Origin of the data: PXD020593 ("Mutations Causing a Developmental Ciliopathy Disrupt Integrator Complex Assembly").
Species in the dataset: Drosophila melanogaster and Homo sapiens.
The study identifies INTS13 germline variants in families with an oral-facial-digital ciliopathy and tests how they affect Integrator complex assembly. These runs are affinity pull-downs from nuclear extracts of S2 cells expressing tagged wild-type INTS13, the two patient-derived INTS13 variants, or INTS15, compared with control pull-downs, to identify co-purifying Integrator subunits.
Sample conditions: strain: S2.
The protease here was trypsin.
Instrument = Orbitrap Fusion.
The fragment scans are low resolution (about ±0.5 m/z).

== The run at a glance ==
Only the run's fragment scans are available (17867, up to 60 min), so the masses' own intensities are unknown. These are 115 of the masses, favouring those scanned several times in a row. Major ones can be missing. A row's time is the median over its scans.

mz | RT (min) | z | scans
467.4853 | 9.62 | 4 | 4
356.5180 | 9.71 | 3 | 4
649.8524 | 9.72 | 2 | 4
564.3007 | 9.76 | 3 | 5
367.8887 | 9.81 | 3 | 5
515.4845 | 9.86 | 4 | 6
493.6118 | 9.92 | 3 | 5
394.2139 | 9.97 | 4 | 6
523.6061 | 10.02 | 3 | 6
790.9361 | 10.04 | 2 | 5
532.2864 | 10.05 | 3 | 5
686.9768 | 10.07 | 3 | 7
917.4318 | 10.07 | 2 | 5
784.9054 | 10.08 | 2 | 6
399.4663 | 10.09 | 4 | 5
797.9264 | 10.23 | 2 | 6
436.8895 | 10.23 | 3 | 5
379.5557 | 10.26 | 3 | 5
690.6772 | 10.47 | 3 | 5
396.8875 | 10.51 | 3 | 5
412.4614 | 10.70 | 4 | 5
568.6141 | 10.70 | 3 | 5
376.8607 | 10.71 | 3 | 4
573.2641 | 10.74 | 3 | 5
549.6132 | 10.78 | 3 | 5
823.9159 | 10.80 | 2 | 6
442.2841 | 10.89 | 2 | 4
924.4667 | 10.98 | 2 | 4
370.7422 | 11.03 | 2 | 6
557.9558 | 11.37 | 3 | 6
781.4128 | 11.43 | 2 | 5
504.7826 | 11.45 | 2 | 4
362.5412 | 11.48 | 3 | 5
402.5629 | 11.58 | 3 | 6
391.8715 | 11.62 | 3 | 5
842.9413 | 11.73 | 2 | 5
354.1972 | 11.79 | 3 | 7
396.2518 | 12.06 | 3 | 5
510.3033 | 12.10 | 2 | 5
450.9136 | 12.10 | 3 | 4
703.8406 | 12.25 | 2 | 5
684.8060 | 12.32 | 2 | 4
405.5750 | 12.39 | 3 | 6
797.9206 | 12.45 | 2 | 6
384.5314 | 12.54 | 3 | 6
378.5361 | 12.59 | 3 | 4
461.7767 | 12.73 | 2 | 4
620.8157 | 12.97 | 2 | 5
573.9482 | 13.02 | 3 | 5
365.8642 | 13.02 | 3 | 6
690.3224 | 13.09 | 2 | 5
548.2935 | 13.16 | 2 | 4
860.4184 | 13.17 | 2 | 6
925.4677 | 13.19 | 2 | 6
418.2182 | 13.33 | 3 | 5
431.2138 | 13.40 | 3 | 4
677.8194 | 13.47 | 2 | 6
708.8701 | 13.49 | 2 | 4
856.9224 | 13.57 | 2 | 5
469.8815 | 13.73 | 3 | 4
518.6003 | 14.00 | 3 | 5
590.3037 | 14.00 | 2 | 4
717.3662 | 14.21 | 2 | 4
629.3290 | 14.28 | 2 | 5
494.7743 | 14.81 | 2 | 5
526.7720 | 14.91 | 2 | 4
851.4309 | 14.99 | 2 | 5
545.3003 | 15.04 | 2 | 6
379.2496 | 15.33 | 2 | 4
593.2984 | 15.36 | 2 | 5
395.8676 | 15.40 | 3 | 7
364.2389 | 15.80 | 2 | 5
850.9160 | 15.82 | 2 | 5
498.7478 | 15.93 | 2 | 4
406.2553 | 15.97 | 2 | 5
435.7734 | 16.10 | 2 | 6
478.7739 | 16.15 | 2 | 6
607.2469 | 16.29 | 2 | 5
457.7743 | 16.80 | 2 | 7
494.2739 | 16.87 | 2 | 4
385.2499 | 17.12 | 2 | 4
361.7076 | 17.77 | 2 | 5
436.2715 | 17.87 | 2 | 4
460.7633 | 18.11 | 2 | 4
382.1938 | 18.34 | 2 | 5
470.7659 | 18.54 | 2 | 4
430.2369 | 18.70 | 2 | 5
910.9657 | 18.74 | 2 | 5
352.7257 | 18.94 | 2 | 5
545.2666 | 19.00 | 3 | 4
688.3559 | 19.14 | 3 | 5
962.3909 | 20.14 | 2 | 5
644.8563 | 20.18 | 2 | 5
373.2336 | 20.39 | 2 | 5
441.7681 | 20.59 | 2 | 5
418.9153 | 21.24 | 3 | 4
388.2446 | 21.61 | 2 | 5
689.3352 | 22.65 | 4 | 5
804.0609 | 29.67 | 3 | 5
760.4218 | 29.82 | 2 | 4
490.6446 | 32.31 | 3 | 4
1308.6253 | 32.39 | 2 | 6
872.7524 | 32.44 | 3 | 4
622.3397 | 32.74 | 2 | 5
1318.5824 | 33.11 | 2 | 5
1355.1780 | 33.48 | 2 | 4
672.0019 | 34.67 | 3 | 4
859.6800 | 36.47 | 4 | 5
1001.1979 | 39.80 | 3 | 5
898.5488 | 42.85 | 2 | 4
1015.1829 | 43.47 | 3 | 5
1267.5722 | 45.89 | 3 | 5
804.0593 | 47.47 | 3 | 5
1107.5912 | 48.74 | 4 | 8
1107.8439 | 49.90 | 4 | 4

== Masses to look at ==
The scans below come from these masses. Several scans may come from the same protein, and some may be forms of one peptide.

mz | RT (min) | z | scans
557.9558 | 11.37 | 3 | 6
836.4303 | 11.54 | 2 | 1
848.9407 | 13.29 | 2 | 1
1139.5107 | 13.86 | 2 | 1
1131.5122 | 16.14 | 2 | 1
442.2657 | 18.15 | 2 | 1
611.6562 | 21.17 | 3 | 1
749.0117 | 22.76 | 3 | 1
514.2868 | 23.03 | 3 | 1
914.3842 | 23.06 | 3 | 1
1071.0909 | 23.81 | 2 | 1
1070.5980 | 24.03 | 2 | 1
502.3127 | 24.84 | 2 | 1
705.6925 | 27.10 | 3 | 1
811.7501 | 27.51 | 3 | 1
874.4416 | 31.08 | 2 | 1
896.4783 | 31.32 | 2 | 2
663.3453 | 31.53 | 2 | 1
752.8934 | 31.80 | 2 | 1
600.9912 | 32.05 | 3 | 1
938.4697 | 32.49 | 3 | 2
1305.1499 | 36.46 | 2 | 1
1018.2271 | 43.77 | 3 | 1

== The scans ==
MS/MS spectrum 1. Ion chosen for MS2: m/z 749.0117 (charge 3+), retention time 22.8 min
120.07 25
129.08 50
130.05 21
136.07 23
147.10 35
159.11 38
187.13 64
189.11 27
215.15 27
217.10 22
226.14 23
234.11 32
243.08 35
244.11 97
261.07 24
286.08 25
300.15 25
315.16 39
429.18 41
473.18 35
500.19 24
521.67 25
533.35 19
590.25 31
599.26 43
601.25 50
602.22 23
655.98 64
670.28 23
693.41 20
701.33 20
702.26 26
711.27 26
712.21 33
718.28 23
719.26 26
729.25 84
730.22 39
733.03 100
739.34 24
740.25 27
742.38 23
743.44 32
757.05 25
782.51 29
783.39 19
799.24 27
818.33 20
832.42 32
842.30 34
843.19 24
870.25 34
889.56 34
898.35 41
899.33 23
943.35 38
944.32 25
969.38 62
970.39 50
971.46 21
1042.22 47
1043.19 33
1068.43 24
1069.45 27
Suggested sequence: GSDMAHSALGDMETIQQSAAPK
Estimated confidence: 99%
Other contenders: none
From: ADP-ribosylation factor GTPase activating protein 3, isoform H (ArfGAP3, A8JNX0)
Assignments: 147.10: y1, 244.11: y2, 315.16: y3, 473.18: y5, 601.25: y6, 729.25: y7, 842.30: y8, 943.35: y9, 599.26: b6, 300.15: b6^2, 757.05: b8, 870.25: b9, 1042.22: b11, 521.67: b11^2, 702.26: b14^2, 129.08: y1-H2O, 226.14: y2-H2O, 711.27: y7-H2O, 739.34: b8-H2O, 693.41: b14-H2O^2, 730.22: y7 M+1, 944.32: y9 M+1, 1043.19: b11 M+1

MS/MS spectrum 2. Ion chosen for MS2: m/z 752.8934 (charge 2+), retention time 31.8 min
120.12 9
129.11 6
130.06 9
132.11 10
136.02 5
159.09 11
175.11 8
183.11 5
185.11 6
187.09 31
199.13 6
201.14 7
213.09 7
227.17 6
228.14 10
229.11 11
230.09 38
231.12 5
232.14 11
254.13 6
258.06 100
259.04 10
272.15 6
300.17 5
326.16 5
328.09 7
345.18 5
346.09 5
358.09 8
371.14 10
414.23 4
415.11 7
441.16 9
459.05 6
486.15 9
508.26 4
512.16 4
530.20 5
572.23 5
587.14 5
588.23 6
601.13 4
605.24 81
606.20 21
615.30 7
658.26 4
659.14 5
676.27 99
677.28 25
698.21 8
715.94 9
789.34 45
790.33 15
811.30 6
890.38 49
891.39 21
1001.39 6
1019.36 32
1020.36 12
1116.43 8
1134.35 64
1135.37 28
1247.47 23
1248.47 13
Suggested sequence: AWLDETIAPYLGR
Estimated confidence: 99%
Other contenders: none
From: DNA repair protein complementing XP-C cells homolog (Xpc, Q24595)
Assignments: 175.11: y1, 232.14: y2, 345.18: y3, 508.26: y4, 605.24: y5, 676.27: y6, 789.34: y7, 890.38: y8, 1019.36: y9, 1134.35: y10, 1247.47: y11, 258.06: b2, 371.14: b3, 486.15: b4, 328.09: y3-NH3, 588.23: y5-NH3, 658.26: y6-H2O, 1001.39: y9-H2O, 1116.43: y10-H2O, 698.21: b6-H2O, 811.30: b7-H2O, 230.09: a2, 136.02: Y immonium, 159.09: W immonium, 606.20: y5 M+1, 677.28: y6 M+1, 790.33: y7 M+1, 891.39: y8 M+1, 1020.36: y9 M+1, 1135.37: y10 M+1, 1248.47: y11 M+1

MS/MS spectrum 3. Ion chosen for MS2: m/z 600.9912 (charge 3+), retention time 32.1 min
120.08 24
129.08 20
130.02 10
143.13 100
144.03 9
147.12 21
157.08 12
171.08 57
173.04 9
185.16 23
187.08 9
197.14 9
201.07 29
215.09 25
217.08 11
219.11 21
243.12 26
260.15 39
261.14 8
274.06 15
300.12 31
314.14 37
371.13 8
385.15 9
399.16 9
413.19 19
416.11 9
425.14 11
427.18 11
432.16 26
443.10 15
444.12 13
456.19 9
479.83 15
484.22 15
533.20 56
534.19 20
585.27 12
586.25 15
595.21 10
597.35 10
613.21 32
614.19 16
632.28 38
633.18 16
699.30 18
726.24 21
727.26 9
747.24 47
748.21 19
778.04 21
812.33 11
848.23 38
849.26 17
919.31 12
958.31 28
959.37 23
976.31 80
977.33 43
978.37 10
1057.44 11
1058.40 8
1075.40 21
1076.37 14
Suggested sequence: GLELAEIVGATDVTGDIK
Estimated confidence: 99%
Other contenders: none
From: Heterochromatin protein 1c (HP1c, Q9VCU6)
Assignments: 147.12: y1, 260.15: y2, 432.16: y4, 533.20: y5, 632.28: y6, 747.24: y7, 848.23: y8, 919.31: y9, 976.31: y10, 1075.40: y11, 171.08: b2, 300.12: b3, 413.19: b4, 484.22: b5, 613.21: b6, 726.24: b7, 129.08: y1-H2O, 143.13: a2, 585.27: b12^2 or a6, 534.19: y5 M+1, 614.19: b6 M+1, 633.18: y6 M+1, 727.26: b7 M+1, 748.21: y7 M+1, 849.26: y8 M+1, 977.33: y10 M+1, 1076.37: y11 M+1

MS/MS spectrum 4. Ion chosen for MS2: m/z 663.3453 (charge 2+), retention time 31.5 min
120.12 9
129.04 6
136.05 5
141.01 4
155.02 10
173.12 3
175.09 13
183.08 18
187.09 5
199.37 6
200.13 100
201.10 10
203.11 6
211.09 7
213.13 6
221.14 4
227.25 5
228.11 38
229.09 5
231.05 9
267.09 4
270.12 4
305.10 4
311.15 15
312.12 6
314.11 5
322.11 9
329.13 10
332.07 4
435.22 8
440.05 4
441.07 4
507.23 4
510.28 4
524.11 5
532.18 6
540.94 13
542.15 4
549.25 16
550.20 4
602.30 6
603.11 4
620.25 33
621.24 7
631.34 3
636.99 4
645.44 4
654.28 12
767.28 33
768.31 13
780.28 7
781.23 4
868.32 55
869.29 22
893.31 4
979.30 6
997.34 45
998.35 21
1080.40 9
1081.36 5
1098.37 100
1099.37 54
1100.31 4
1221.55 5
Suggested sequence: NLTETFANLFR
Estimated confidence: 99%
Other contenders: none
From: Insulator su(Hw) mRNA adaptor, isoform B (Isha, A8DYK5)
Assignments: 175.09: y1, 322.11: y2, 435.22: y3, 549.25: y4, 620.25: y5, 767.28: y6, 868.32: y7, 997.34: y8, 1098.37: y9, 228.11: b2, 329.13: b3, 305.10: y2-NH3, 532.18: y4-NH3, 602.30: y5-H2O, 1080.40: y9-H2O, 540.94: y9-H2O^2, 211.09: b2-NH3, 440.05: b4-H2O, 441.07: b4-NH3, 200.13: a2, 311.15: b3-H2O or y5^2, 654.28: p-H2O^2, 120.12: F immonium, 550.20: y4 M+1, 621.24: y5 M+1, 768.31: y6 M+1, 869.29: y7 M+1, 998.35: y8 M+1, 1099.37: y9 M+1

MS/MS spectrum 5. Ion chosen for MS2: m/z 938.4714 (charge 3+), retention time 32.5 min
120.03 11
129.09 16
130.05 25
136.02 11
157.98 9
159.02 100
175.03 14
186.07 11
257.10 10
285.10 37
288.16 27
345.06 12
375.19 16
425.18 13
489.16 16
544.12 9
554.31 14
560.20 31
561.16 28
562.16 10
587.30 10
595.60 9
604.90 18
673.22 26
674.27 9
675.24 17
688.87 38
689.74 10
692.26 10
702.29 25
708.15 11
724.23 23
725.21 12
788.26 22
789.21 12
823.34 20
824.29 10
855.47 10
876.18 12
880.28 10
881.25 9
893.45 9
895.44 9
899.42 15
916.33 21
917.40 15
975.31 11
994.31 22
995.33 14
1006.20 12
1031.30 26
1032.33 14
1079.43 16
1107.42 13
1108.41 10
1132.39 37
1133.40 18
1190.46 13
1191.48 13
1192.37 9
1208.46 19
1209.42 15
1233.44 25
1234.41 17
Suggested sequence: RYQLYVGNLTWWTTDQDIANSLR
Estimated confidence: 99%
Other contenders: none
From: Cleavage and polyadenylation specificity factor subunit 6 (Cpsf6, Q9VSH4)
Assignments: 175.03: y1, 288.16: y2, 375.19: y3, 489.16: y4, 560.20: y5, 673.22: y6, 788.26: y7, 916.33: y8, 1031.30: y9, 1132.39: y10, 1233.44: y11, 724.23: b5, 823.34: b6, 880.28: b7, 994.31: b8, 1107.42: b9, 554.31: b9^2, 1208.46: b10, 604.90: b10^2, 157.98: y1-NH3, 544.12: b4-NH3, 1190.46: b10-H2O, 1191.48: b10-NH3, 688.87: b11-H2O^2, 1079.43: a9, 136.02: Y immonium, 159.02: W immonium, 674.27: y6 M+1, 725.21: b5 M+1, 789.21: y7 M+1, 824.29: b6 M+1, 917.40: y8 M+1, 995.33: b8 M+1, 1032.33: y9 M+1, 1108.41: b9 M+1, 1133.40: y10 M+1, 1192.37: b10-NH3 M+1, 1209.42: b10 M+1, 1234.41: y11 M+1

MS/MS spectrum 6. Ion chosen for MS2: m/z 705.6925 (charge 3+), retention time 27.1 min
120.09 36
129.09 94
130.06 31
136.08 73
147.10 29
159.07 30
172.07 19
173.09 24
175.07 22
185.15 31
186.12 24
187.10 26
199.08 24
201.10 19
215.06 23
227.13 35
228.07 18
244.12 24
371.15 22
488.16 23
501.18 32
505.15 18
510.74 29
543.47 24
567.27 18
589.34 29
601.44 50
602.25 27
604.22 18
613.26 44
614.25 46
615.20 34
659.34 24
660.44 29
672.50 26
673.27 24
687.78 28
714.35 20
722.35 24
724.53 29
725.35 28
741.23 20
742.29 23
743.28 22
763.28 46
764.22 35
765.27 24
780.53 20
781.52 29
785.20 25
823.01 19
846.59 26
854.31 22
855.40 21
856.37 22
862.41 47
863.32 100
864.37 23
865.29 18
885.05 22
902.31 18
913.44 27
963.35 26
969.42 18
Suggested sequence: none found

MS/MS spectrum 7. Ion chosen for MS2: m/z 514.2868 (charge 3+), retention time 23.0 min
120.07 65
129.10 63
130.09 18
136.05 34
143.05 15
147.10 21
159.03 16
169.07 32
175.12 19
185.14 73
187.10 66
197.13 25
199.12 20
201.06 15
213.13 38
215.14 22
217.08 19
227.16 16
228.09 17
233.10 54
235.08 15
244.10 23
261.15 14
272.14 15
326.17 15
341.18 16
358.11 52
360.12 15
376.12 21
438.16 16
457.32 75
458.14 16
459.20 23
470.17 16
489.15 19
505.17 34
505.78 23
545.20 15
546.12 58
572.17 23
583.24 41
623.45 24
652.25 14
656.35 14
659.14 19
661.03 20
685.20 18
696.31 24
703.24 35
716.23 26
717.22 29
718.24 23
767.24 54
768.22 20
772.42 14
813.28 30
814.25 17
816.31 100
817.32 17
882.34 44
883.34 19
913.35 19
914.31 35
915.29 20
Suggested sequence: RIEALLEGLGEANR
Estimated confidence: 99%
Other contenders: none
From: LD07728p (Dmel\CG6683, Q9VSL0)
Assignments: 175.12: y1, 360.12: y3, 489.15: y4, 546.12: y5, 659.14: y6, 716.23: y7, 572.17: y11^2, 470.17: b4, 583.24: b5, 696.31: b6, 882.34: b8, 129.10: a1, 883.34: b8 M+1

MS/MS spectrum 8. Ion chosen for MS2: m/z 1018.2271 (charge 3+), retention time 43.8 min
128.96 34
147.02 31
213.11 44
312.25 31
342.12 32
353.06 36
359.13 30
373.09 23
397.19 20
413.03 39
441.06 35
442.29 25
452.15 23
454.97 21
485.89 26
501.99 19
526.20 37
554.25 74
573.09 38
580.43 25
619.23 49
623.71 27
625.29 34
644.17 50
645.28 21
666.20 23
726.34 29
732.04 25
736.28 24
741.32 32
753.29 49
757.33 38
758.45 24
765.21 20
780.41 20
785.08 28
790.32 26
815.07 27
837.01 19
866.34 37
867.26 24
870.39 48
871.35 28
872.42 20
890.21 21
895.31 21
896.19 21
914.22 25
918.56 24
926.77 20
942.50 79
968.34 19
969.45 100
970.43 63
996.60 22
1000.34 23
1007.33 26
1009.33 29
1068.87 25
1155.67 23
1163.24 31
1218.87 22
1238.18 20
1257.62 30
Suggested sequence: VLVELAQLQDEEVGDGTTSVVILAAELLK
Estimated confidence: 99%
Other contenders: none
From: T-complex protein 1 subunit alpha (CCT1, P12613)
Assignments: 147.02: y1, 373.09: y3, 573.09: y5, 644.17: y6, 757.33: y7, 870.39: y8, 969.45: y9, 1155.67: y11, 765.21: y15^2, 213.11: b2, 441.06: b4, 554.25: b5, 625.29: b6, 753.29: b7, 866.34: b8, 128.96: y1-H2O, 736.28: b7-NH3, 645.28: y6 M+1, 867.26: b8 M+1, 871.35: y8 M+1, 970.43: y9 M+1

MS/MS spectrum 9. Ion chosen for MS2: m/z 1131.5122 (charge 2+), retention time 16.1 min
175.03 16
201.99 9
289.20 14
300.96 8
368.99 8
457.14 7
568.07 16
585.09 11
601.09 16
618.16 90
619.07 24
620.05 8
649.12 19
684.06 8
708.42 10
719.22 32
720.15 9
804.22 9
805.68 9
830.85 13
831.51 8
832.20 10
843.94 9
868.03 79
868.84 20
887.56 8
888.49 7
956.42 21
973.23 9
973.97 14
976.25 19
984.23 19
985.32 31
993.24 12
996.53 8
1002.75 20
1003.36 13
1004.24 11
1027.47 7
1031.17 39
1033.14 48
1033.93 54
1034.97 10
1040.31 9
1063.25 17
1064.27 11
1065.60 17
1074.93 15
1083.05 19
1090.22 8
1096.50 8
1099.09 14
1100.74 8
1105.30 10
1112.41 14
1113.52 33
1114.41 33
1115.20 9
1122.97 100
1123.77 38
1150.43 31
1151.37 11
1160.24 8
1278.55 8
Suggested sequence: NSGGPN[Deamidated]GVYHQSSGSLTPTMNR
Estimated confidence: 99%
Other contenders: none
From: Cleavage and polyadenylation specificity factor subunit 6 (Cpsf6, Q9VSH4)
Assignments: 175.03: y1, 618.16: y5, 719.22: y6, 832.20: y7, 976.25: y9, 1063.25: y10, 1150.43: y11, 1278.55: y12, 708.42: y13^2, 868.03: y16^2, 973.97: y18^2, 1031.17: y20^2, 201.99: b2, 585.09: b7, 684.06: b8, 984.23: b10, 1112.41: b11, 601.09: y5-NH3, 568.07: b7-NH3, 619.07: y5 M+1, 720.15: y6 M+1, 1064.27: y10 M+1, 1151.37: y11 M+1

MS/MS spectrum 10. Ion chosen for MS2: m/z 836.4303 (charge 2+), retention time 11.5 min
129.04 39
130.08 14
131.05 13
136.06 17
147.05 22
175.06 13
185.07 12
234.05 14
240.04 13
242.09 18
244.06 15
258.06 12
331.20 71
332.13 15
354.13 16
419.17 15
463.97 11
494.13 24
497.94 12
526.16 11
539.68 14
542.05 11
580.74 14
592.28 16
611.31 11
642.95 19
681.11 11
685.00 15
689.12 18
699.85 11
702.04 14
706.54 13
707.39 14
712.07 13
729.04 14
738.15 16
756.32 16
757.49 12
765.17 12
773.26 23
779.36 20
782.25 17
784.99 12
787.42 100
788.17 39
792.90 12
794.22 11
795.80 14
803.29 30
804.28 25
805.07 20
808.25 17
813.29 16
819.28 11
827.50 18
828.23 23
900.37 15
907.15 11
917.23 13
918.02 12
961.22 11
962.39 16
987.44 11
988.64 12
Suggested sequence: KEMHGQAPVVTYPSK
Estimated confidence: 99%
Other contenders: none
From: Cleavage and polyadenylation specificity factor subunit 6 (Cpsf6, Q9VSH4)
Assignments: 147.05: y1, 234.05: y2, 331.20: y3, 494.13: y4, 258.06: b2, 526.16: b4, 782.25: b7, 129.04: y1-H2O, 240.04: b2-H2O, 765.17: b7-NH3, 827.50: p-H2O^2, 136.06: Y immonium

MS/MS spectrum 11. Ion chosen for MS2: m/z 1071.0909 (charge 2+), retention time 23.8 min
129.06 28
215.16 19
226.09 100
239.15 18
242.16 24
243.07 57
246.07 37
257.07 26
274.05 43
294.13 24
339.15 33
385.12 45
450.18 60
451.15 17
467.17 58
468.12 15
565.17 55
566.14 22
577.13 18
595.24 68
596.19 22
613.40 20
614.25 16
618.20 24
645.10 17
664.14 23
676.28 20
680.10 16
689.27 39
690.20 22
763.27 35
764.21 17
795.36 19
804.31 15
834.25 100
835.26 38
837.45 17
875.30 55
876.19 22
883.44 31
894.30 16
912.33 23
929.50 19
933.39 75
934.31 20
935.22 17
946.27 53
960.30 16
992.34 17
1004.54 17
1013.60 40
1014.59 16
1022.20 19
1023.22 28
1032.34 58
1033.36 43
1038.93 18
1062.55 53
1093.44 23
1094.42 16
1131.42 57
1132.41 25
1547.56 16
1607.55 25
Suggested sequence: PQLQKPAPAFAGTAVVN[Deamidated]GVFK
Estimated confidence: 90%
Other contenders: none
From: Peroxiredoxin 2 (Prx2, Q9V3P0)
Assignments: 294.13: y2, 450.18: y4, 565.17: y5, 664.14: y6, 834.25: y8, 992.34: y10, 226.09: b2, 339.15: b3, 467.17: b4, 595.24: b5, 129.06: y1-H2O, 577.13: b5-H2O, 763.27: y7 or b7, 451.15: y4 M+1, 468.12: b4 M+1, 566.14: y5 M+1, 596.19: b5 M+1, 835.26: y8 M+1

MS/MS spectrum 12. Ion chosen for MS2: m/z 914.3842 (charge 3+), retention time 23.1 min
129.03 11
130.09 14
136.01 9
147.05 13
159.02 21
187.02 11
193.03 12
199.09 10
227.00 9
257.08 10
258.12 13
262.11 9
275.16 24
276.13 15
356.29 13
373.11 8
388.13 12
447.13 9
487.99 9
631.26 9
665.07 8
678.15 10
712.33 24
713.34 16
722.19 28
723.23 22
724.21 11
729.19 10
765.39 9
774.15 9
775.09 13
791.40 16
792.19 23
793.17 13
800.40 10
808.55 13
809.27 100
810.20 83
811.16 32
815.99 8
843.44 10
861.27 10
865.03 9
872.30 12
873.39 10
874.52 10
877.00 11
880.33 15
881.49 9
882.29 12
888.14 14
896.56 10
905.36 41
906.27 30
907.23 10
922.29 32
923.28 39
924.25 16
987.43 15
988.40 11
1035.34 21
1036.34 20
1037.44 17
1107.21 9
Suggested sequence: GYTSADNTWEPEENC[Carbamidomethyl]DC[Carbamidomethyl]PNLIQK
Estimated confidence: 90%
Other contenders: none
From: Heterochromatin protein 1c (HP1c, Q9VCU6)
Assignments: 147.05: y1, 275.16: y2, 388.13: y3, 712.33: y6, 872.30: y7, 987.43: y8, 631.26: y10^2, 809.27: y13^2, 257.08: y2-H2O, 258.12: y2-NH3, 792.19: b8-H2O, 193.03: a2, 136.01: Y immonium, 159.02: W immonium, 793.17: b8-H2O M+1, 988.40: y8 M+1

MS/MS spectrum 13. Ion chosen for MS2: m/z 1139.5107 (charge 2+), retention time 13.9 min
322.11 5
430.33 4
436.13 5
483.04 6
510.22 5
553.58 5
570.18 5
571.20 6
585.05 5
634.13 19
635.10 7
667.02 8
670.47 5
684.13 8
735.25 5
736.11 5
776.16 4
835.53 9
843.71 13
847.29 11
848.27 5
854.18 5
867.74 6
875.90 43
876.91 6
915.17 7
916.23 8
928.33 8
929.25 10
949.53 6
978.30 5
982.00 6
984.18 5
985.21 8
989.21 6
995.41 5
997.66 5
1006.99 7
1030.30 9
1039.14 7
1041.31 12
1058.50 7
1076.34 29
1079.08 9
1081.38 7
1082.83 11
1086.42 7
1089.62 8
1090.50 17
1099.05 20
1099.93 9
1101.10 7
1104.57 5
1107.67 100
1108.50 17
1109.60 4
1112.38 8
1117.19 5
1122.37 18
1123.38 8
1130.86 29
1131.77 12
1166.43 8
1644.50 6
Relative to scan 9, the neutral mass is about 16.00 Da heavier. The peaks in common include scan 9's b7, b8, b10 and b11. Moved by the same mass, divided by the ion's charge: that scan's y5 to 634.13, y6 to 735.25, y7 to 848.27, y11 to 1166.43, y16^2 to 875.90.
Suggested sequence: NSGGPN[Deamidated]GVYHQSSGSLTPTM[Oxidation]NR
Estimated confidence: 98%
Other contenders: none
From: Cleavage and polyadenylation specificity factor subunit 6 (Cpsf6, Q9VSH4)
Assignments: 436.13: y3, 634.13: y5, 735.25: y6, 848.27: y7, 1166.43: y11, 875.90: y16^2, 982.00: y18^2, 1082.83: y21^2, 585.05: b7, 684.13: b8, 984.18: b10, 1112.38: b11, 1644.50: b17, 667.02: b8-NH3, 847.29: b9 or y15^2, 1030.30: y20-H2O^2 or y20-NH3^2, 635.10: y5 M+1

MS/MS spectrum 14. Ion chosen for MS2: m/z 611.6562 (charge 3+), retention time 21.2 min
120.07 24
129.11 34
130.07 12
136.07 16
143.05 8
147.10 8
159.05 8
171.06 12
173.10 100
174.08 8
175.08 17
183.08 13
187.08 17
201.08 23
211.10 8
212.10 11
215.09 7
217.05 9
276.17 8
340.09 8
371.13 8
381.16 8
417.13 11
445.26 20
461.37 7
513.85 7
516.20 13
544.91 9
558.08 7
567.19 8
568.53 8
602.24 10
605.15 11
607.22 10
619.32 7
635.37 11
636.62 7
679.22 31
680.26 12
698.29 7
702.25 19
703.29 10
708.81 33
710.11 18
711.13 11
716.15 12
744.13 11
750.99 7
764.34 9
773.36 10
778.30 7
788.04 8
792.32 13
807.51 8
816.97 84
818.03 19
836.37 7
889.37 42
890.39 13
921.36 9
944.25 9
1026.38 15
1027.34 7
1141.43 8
Suggested sequence: SISEFKDHPLYVLER
Estimated confidence: 99%
Other contenders: none
From: DNA repair protein complementing XP-C cells homolog (Xpc, Q24595)
Assignments: 175.08: y1, 417.13: y3, 516.20: y4, 679.22: y5, 340.09: y5^2, 792.32: y6, 889.37: y7, 445.26: y7^2, 1026.38: y8, 513.85: y8^2, 1141.43: y9, 381.16: y9^3, 635.37: y10^2, 773.36: y12^2, 816.97: y13^2, 544.91: y13^3, 201.08: b2, 944.25: b8, 764.34: y12-H2O^2, 183.08: b2-H2O, 173.10: a2, 708.81: y11^2 or b12^2, 120.07: F immonium, 136.07: Y immonium, 680.26: y5 M+1, 890.39: y7 M+1, 1027.34: y8 M+1

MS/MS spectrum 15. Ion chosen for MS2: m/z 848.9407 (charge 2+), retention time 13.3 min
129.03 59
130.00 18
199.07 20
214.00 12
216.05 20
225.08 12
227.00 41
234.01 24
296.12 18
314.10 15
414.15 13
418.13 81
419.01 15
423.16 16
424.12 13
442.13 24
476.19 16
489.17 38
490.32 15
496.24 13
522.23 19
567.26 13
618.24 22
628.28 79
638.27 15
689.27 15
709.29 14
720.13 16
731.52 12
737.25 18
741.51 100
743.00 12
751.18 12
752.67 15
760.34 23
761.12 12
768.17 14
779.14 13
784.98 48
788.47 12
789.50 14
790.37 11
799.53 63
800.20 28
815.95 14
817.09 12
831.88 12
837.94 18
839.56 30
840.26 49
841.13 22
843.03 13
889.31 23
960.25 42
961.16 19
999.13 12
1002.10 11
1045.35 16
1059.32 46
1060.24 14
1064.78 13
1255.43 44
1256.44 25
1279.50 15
Suggested sequence: KSPEPVVAEAAEAPSSK
Estimated confidence: 99%
Other contenders: none
From: Cleavage and polyadenylation specificity factor subunit 6 (Cpsf6, Q9VSH4)
Assignments: 234.01: y2, 418.13: y4, 489.17: y5, 618.24: y6, 689.27: y7, 760.34: y8, 889.31: y9, 960.25: y10, 1059.32: y11, 1255.43: y13, 628.28: y13^2, 741.51: y15^2, 784.98: y16^2, 216.05: b2, 442.13: b4, 638.27: b6, 737.25: b7, 1279.50: b13, 129.03: y1-H2O, 199.07: b2-NH3, 296.12: b3-NH3, 522.23: b5-NH3, 414.15: a4, 709.29: a7, 840.26: p-H2O^2, 419.01: y4 M+1, 490.32: y5 M+1, 961.16: y10 M+1, 1060.24: y11 M+1, 1256.44: y13 M+1

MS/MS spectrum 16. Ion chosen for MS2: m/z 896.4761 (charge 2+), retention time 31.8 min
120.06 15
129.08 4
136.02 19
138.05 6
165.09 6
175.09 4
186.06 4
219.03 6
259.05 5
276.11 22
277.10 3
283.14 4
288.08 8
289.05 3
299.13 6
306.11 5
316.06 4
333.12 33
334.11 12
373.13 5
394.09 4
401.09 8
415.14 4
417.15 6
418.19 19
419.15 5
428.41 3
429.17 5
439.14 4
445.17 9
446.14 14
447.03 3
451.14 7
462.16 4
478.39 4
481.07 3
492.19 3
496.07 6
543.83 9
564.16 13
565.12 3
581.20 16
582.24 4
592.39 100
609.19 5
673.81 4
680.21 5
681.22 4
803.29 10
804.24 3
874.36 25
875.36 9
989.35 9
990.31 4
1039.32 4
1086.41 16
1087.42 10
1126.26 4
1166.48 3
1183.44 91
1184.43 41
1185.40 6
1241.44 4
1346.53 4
Suggested sequence: FQGLYPPDAPTLGFIR
Estimated confidence: 99%
Other contenders: none
From: DNA repair protein complementing XP-C cells homolog (Xpc, Q24595)
Assignments: 175.09: y1, 288.08: y2, 492.19: y4, 874.36: y8, 543.83: y10^2, 1183.44: y11, 592.39: y11^2, 1346.53: y12, 673.81: y12^2, 276.11: b2, 333.12: b3, 446.14: b4, 609.19: b5, 417.15: y3-H2O, 1166.48: y11-NH3, 259.05: b2-NH3, 316.06: b3-NH3, 429.17: b4-NH3, 581.20: a5, 418.19: a4 or y3-NH3, 803.29: b7 or y7, 989.35: y9 or b9, 1086.41: b10 or y10, 136.02: Y immonium, 447.03: b4 M+1, 875.36: y8 M+1, 1184.43: y11 M+1

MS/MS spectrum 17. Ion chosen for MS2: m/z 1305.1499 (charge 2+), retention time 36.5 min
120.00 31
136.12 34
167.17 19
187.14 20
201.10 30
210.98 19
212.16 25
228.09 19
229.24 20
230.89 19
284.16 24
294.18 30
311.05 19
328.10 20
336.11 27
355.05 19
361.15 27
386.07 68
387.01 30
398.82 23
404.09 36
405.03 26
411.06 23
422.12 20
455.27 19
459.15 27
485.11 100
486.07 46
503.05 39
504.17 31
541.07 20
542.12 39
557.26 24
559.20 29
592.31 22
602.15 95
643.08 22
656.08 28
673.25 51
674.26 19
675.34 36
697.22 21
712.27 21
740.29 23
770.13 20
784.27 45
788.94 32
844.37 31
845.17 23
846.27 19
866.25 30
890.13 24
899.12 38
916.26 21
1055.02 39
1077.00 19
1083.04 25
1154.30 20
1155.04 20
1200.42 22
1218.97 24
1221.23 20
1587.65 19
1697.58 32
Suggested sequence: [Acetyl]-METVVAFNNELSGLYDSRPPISK
Estimated confidence: 99%
Other contenders: none
From: Insulator su(Hw) mRNA adaptor, isoform B (Isha, A8DYK5)
Assignments: 541.07: y5, 697.22: y6, 784.27: y7, 899.12: y8, 1154.30: y21^2, 1218.97: y22^2, 404.09: b3, 503.05: b4, 602.15: b5, 673.25: b6, 386.07: b3-H2O, 485.11: b4-H2O, 916.26: b8-H2O, 120.00: F immonium, 136.12: Y immonium, 674.26: b6 M+1

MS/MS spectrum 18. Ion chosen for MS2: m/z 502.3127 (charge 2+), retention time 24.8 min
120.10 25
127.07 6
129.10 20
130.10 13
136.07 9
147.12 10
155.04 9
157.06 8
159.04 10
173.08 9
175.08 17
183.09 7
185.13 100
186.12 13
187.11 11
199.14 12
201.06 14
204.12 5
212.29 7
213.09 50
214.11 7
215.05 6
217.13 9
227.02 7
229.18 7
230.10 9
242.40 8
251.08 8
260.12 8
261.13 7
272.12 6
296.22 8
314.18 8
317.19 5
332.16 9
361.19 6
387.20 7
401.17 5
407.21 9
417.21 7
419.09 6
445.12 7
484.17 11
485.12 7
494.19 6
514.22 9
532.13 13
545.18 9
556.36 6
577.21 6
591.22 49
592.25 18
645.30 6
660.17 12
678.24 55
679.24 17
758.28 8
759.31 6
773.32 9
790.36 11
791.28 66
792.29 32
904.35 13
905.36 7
Suggested sequence: VLISPSFLK
Estimated confidence: 99%
Other contenders: none
From: DNA repair protein complementing XP-C cells homolog (Xpc, Q24595)
Assignments: 147.12: y1, 260.12: y2, 407.21: y3, 494.19: y4, 591.22: y5, 296.22: y5^2, 678.24: y6, 791.28: y7, 904.35: y8, 213.09: b2, 129.10: y1-H2O, 660.17: y6-H2O, 773.32: y7-H2O, 185.13: a2, 120.10: F immonium, 592.25: y5 M+1, 679.24: y6 M+1, 792.29: y7 M+1, 905.36: y8 M+1

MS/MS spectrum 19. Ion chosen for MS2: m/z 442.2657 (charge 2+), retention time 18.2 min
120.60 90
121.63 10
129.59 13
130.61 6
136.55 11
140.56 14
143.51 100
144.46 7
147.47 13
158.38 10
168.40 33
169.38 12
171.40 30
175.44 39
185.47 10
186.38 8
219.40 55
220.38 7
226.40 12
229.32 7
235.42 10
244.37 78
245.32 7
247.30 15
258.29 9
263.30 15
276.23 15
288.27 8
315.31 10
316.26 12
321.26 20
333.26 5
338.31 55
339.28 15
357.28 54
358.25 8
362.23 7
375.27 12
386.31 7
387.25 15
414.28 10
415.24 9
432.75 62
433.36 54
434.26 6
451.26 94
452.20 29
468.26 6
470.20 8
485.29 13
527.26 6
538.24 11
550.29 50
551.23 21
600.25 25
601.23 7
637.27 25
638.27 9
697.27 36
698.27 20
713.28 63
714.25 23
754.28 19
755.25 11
Suggested sequence: AVLDQLPK
Estimated confidence: 90%
Other contenders: none
From: Cleavage and polyadenylation specificity factor subunit 6 (Cpsf6, Q9VSH4)
Assignments: 244.37: y2, 357.28: y3, 485.29: y4, 600.25: y5, 713.28: y6, 527.26: b5, 468.26: y4-NH3, 433.36: p-H2O^2, 358.25: y3 M+1, 601.23: y5 M+1, 714.25: y6 M+1

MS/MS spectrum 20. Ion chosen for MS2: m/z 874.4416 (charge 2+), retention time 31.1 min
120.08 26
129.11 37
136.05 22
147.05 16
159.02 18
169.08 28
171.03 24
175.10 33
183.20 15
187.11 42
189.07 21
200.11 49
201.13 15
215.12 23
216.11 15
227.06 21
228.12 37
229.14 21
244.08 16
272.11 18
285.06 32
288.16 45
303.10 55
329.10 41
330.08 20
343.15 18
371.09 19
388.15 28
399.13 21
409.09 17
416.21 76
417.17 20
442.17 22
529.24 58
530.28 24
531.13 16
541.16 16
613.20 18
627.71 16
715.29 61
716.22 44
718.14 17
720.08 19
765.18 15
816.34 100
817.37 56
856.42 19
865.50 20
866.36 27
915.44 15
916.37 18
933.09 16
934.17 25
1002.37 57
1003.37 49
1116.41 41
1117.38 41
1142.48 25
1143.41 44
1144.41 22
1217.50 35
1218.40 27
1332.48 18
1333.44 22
Suggested sequence: STNLDTNWTWLQLR
Estimated confidence: 99%
Other contenders: none
From: ADP-ribosylation factor GTPase activating protein 3, isoform H (ArfGAP3, A8JNX0)
Assignments: 175.10: y1, 288.16: y2, 529.24: y4, 715.29: y5, 816.34: y6, 1002.37: y7, 1116.41: y8, 1217.50: y9, 189.07: b2, 303.10: b3, 171.03: b2-H2O, 285.06: b3-H2O, 388.15: a4, 399.13: b4-NH3 or y3-NH3, 416.21: y3 or b4, 1332.48: y10 or b11, 865.50: p-H2O^2, 159.02: W immonium, 530.28: y4 M+1, 817.37: y6 M+1, 1218.40: y9 M+1

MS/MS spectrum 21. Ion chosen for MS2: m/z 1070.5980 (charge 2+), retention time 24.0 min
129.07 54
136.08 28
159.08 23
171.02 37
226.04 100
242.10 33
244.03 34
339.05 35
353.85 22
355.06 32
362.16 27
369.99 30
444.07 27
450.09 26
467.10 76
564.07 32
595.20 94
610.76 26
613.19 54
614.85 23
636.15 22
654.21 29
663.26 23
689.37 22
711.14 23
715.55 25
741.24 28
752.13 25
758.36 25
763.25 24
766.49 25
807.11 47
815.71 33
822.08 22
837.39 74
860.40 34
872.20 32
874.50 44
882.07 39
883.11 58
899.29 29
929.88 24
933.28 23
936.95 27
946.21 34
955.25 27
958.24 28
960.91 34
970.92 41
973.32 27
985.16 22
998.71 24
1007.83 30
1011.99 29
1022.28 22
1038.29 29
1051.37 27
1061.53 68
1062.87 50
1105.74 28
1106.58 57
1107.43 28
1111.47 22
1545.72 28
Against scan 11, this peptide measures about 0.99 Da lighter. The peaks in common include that scan's b2, b3, b4 and b5.
Suggested sequence: PQLQKPAPAFAGTAVVNGVFK
Estimated confidence: 99%
Other contenders: none
From: Peroxiredoxin 2 (Prx2, Q9V3P0)
Assignments: 564.07: y5, 663.26: y6, 689.37: y14^2, 1545.72: y16, 837.39: y17^2, 958.24: y19^2, 1022.28: y20^2, 226.04: b2, 339.05: b3, 467.10: b4, 595.20: b5, 763.25: b7, 860.40: b8, 654.21: b13^2, 874.50: b18^2, 973.32: y10-H2O, 450.09: y4 or b4-NH3, 1061.53: p-H2O^2

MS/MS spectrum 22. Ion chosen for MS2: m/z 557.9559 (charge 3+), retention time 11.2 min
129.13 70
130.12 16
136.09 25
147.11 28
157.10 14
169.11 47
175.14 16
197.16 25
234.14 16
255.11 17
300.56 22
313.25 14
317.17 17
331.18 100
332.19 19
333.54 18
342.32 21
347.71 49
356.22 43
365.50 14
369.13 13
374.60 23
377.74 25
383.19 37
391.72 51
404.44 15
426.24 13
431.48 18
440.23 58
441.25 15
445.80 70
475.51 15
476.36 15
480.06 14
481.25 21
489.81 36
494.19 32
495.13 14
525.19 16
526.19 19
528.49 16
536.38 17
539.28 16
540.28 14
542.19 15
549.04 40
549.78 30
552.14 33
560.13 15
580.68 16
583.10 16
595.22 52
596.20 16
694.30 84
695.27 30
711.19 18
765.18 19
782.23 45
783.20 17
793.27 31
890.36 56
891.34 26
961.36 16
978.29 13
Same neutral mass as scan 10, at another charge and at about the same time. Recurring here: that scan's b4, b7, y1, y2, y3 and y4.
Suggested sequence: KEMHGQAPVVTYPSK
Estimated confidence: 99%
Other contenders: none
From: Cleavage and polyadenylation specificity factor subunit 6 (Cpsf6, Q9VSH4)
Assignments: 147.11: y1, 234.14: y2, 331.18: y3, 494.19: y4, 595.22: y5, 694.30: y6, 347.71: y6^2, 793.27: y7, 890.36: y8, 445.80: y8^2, 961.36: y9, 526.19: b4, 583.10: b5, 711.19: b6, 356.22: b6^2, 782.23: b7, 391.72: b7^2, 440.23: b8^2, 978.29: b9, 489.81: b9^2, 539.28: b10^2, 552.14: p-H2O^3, 136.09: Y immonium, 495.13: y4 M+1, 596.20: y5 M+1, 695.27: y6 M+1, 783.20: b7 M+1, 891.34: y8 M+1

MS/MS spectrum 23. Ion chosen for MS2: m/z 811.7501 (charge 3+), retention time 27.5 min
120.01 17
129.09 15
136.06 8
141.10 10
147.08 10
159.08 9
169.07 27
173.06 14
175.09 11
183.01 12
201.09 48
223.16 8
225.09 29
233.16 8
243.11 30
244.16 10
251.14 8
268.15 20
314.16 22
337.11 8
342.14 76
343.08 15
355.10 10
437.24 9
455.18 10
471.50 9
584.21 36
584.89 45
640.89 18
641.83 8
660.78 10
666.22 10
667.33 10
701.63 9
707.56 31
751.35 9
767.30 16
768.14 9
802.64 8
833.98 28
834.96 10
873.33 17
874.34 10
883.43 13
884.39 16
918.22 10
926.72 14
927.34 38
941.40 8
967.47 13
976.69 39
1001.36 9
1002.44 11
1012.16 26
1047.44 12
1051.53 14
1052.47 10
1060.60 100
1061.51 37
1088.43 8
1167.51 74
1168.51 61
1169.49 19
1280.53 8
Suggested sequence: EAIPAVSVFQGHTETVTSSVFAR
Estimated confidence: 99%
Other contenders: none
From: WD repeat-containing protein 37 (Wdr37, Q9VE73)
Assignments: 175.09: y1, 666.22: y6, 967.47: y9, 883.43: y16^2, 927.34: y17^2, 976.69: y18^2, 1060.60: y20^2, 707.56: y20^3, 201.09: b2, 314.16: b3, 884.39: b17^2, 183.01: b2-H2O, 173.06: a2, 767.30: y7 or b8, 833.98: y15^2 or b16^2, 1012.16: y19^2 or b20-H2O^2, 120.01: F immonium

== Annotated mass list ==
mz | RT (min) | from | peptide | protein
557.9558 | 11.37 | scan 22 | KEMHGQAPVVTYPSK | Cpsf6
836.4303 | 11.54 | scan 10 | KEMHGQAPVVTYPSK | Cpsf6
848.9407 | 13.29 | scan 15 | KSPEPVVAEAAEAPSSK | Cpsf6
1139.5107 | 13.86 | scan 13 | NSGGPN[Deamidated]GVYHQSSGSLTPTM[Oxidation]NR | Cpsf6
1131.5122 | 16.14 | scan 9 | NSGGPN[Deamidated]GVYHQSSGSLTPTMNR | Cpsf6
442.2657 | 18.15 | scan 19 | AVLDQLPK | Cpsf6
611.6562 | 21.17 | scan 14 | SISEFKDHPLYVLER | Xpc
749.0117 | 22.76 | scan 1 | GSDMAHSALGDMETIQQSAAPK | ArfGAP3
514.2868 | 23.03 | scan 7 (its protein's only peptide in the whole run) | RIEALLEGLGEANR | LD07728p (Q9VSL0) (rests on one peptide)
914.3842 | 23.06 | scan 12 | GYTSADNTWEPEENC[Carbamidomethyl]DC[Carbamidomethyl]PNLIQK | HP1c
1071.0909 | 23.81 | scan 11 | PQLQKPAPAFAGTAVVN[Deamidated]GVFK | Prx2
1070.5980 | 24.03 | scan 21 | PQLQKPAPAFAGTAVVNGVFK | Prx2
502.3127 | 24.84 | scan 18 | VLISPSFLK | Xpc
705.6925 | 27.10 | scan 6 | unassigned | -
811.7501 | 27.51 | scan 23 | EAIPAVSVFQGHTETVTSSVFAR | Wdr37
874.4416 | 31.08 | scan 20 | STNLDTNWTWLQLR | ArfGAP3
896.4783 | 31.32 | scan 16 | FQGLYPPDAPTLGFIR | Xpc
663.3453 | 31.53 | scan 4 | NLTETFANLFR | Isha
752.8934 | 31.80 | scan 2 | AWLDETIAPYLGR | Xpc
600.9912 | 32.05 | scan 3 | GLELAEIVGATDVTGDIK | HP1c
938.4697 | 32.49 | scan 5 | RYQLYVGNLTWWTTDQDIANSLR | Cpsf6
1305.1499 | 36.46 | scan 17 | [Acetyl]-METVVAFNNELSGLYDSRPPISK | Isha
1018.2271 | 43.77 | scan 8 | VLVELAQLQDEEVGDGTTSVVILAAELLK | CCT1

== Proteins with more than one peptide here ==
- Scans 1 and 20: 2 peptides of ADP-ribosylation factor GTPase activating protein 3, isoform H (ArfGAP3, A8JNX0). These scans cover residues 68-81 and 320-341 of its 553 residues.
- Scans 2, 14, 16 and 18: 4 peptides of DNA repair protein complementing XP-C cells homolog (Xpc, Q24595). These scans cover residues 825-833, 1031-1043, 1067-1081 and 1086-1101 of its 1293 residues.
- Scans 3 and 12: 2 peptides of Heterochromatin protein 1c (HP1c, Q9VCU6). These scans cover residues 32-54 and 84-101 of its 237 residues.
- Scans 4 and 17: 2 peptides of Insulator su(Hw) mRNA adaptor, isoform B (Isha, A8DYK5). These scans cover residues 1-23 and 91-101 of its 1306 residues.
- Scans 5, 9, 10, 13, 15, 19 and 22: 5 peptides of Cleavage and polyadenylation specificity factor subunit 6 (Cpsf6, Q9VSH4). These scans cover residues 70-114, 151-173 and 595-611 of its 652 residues.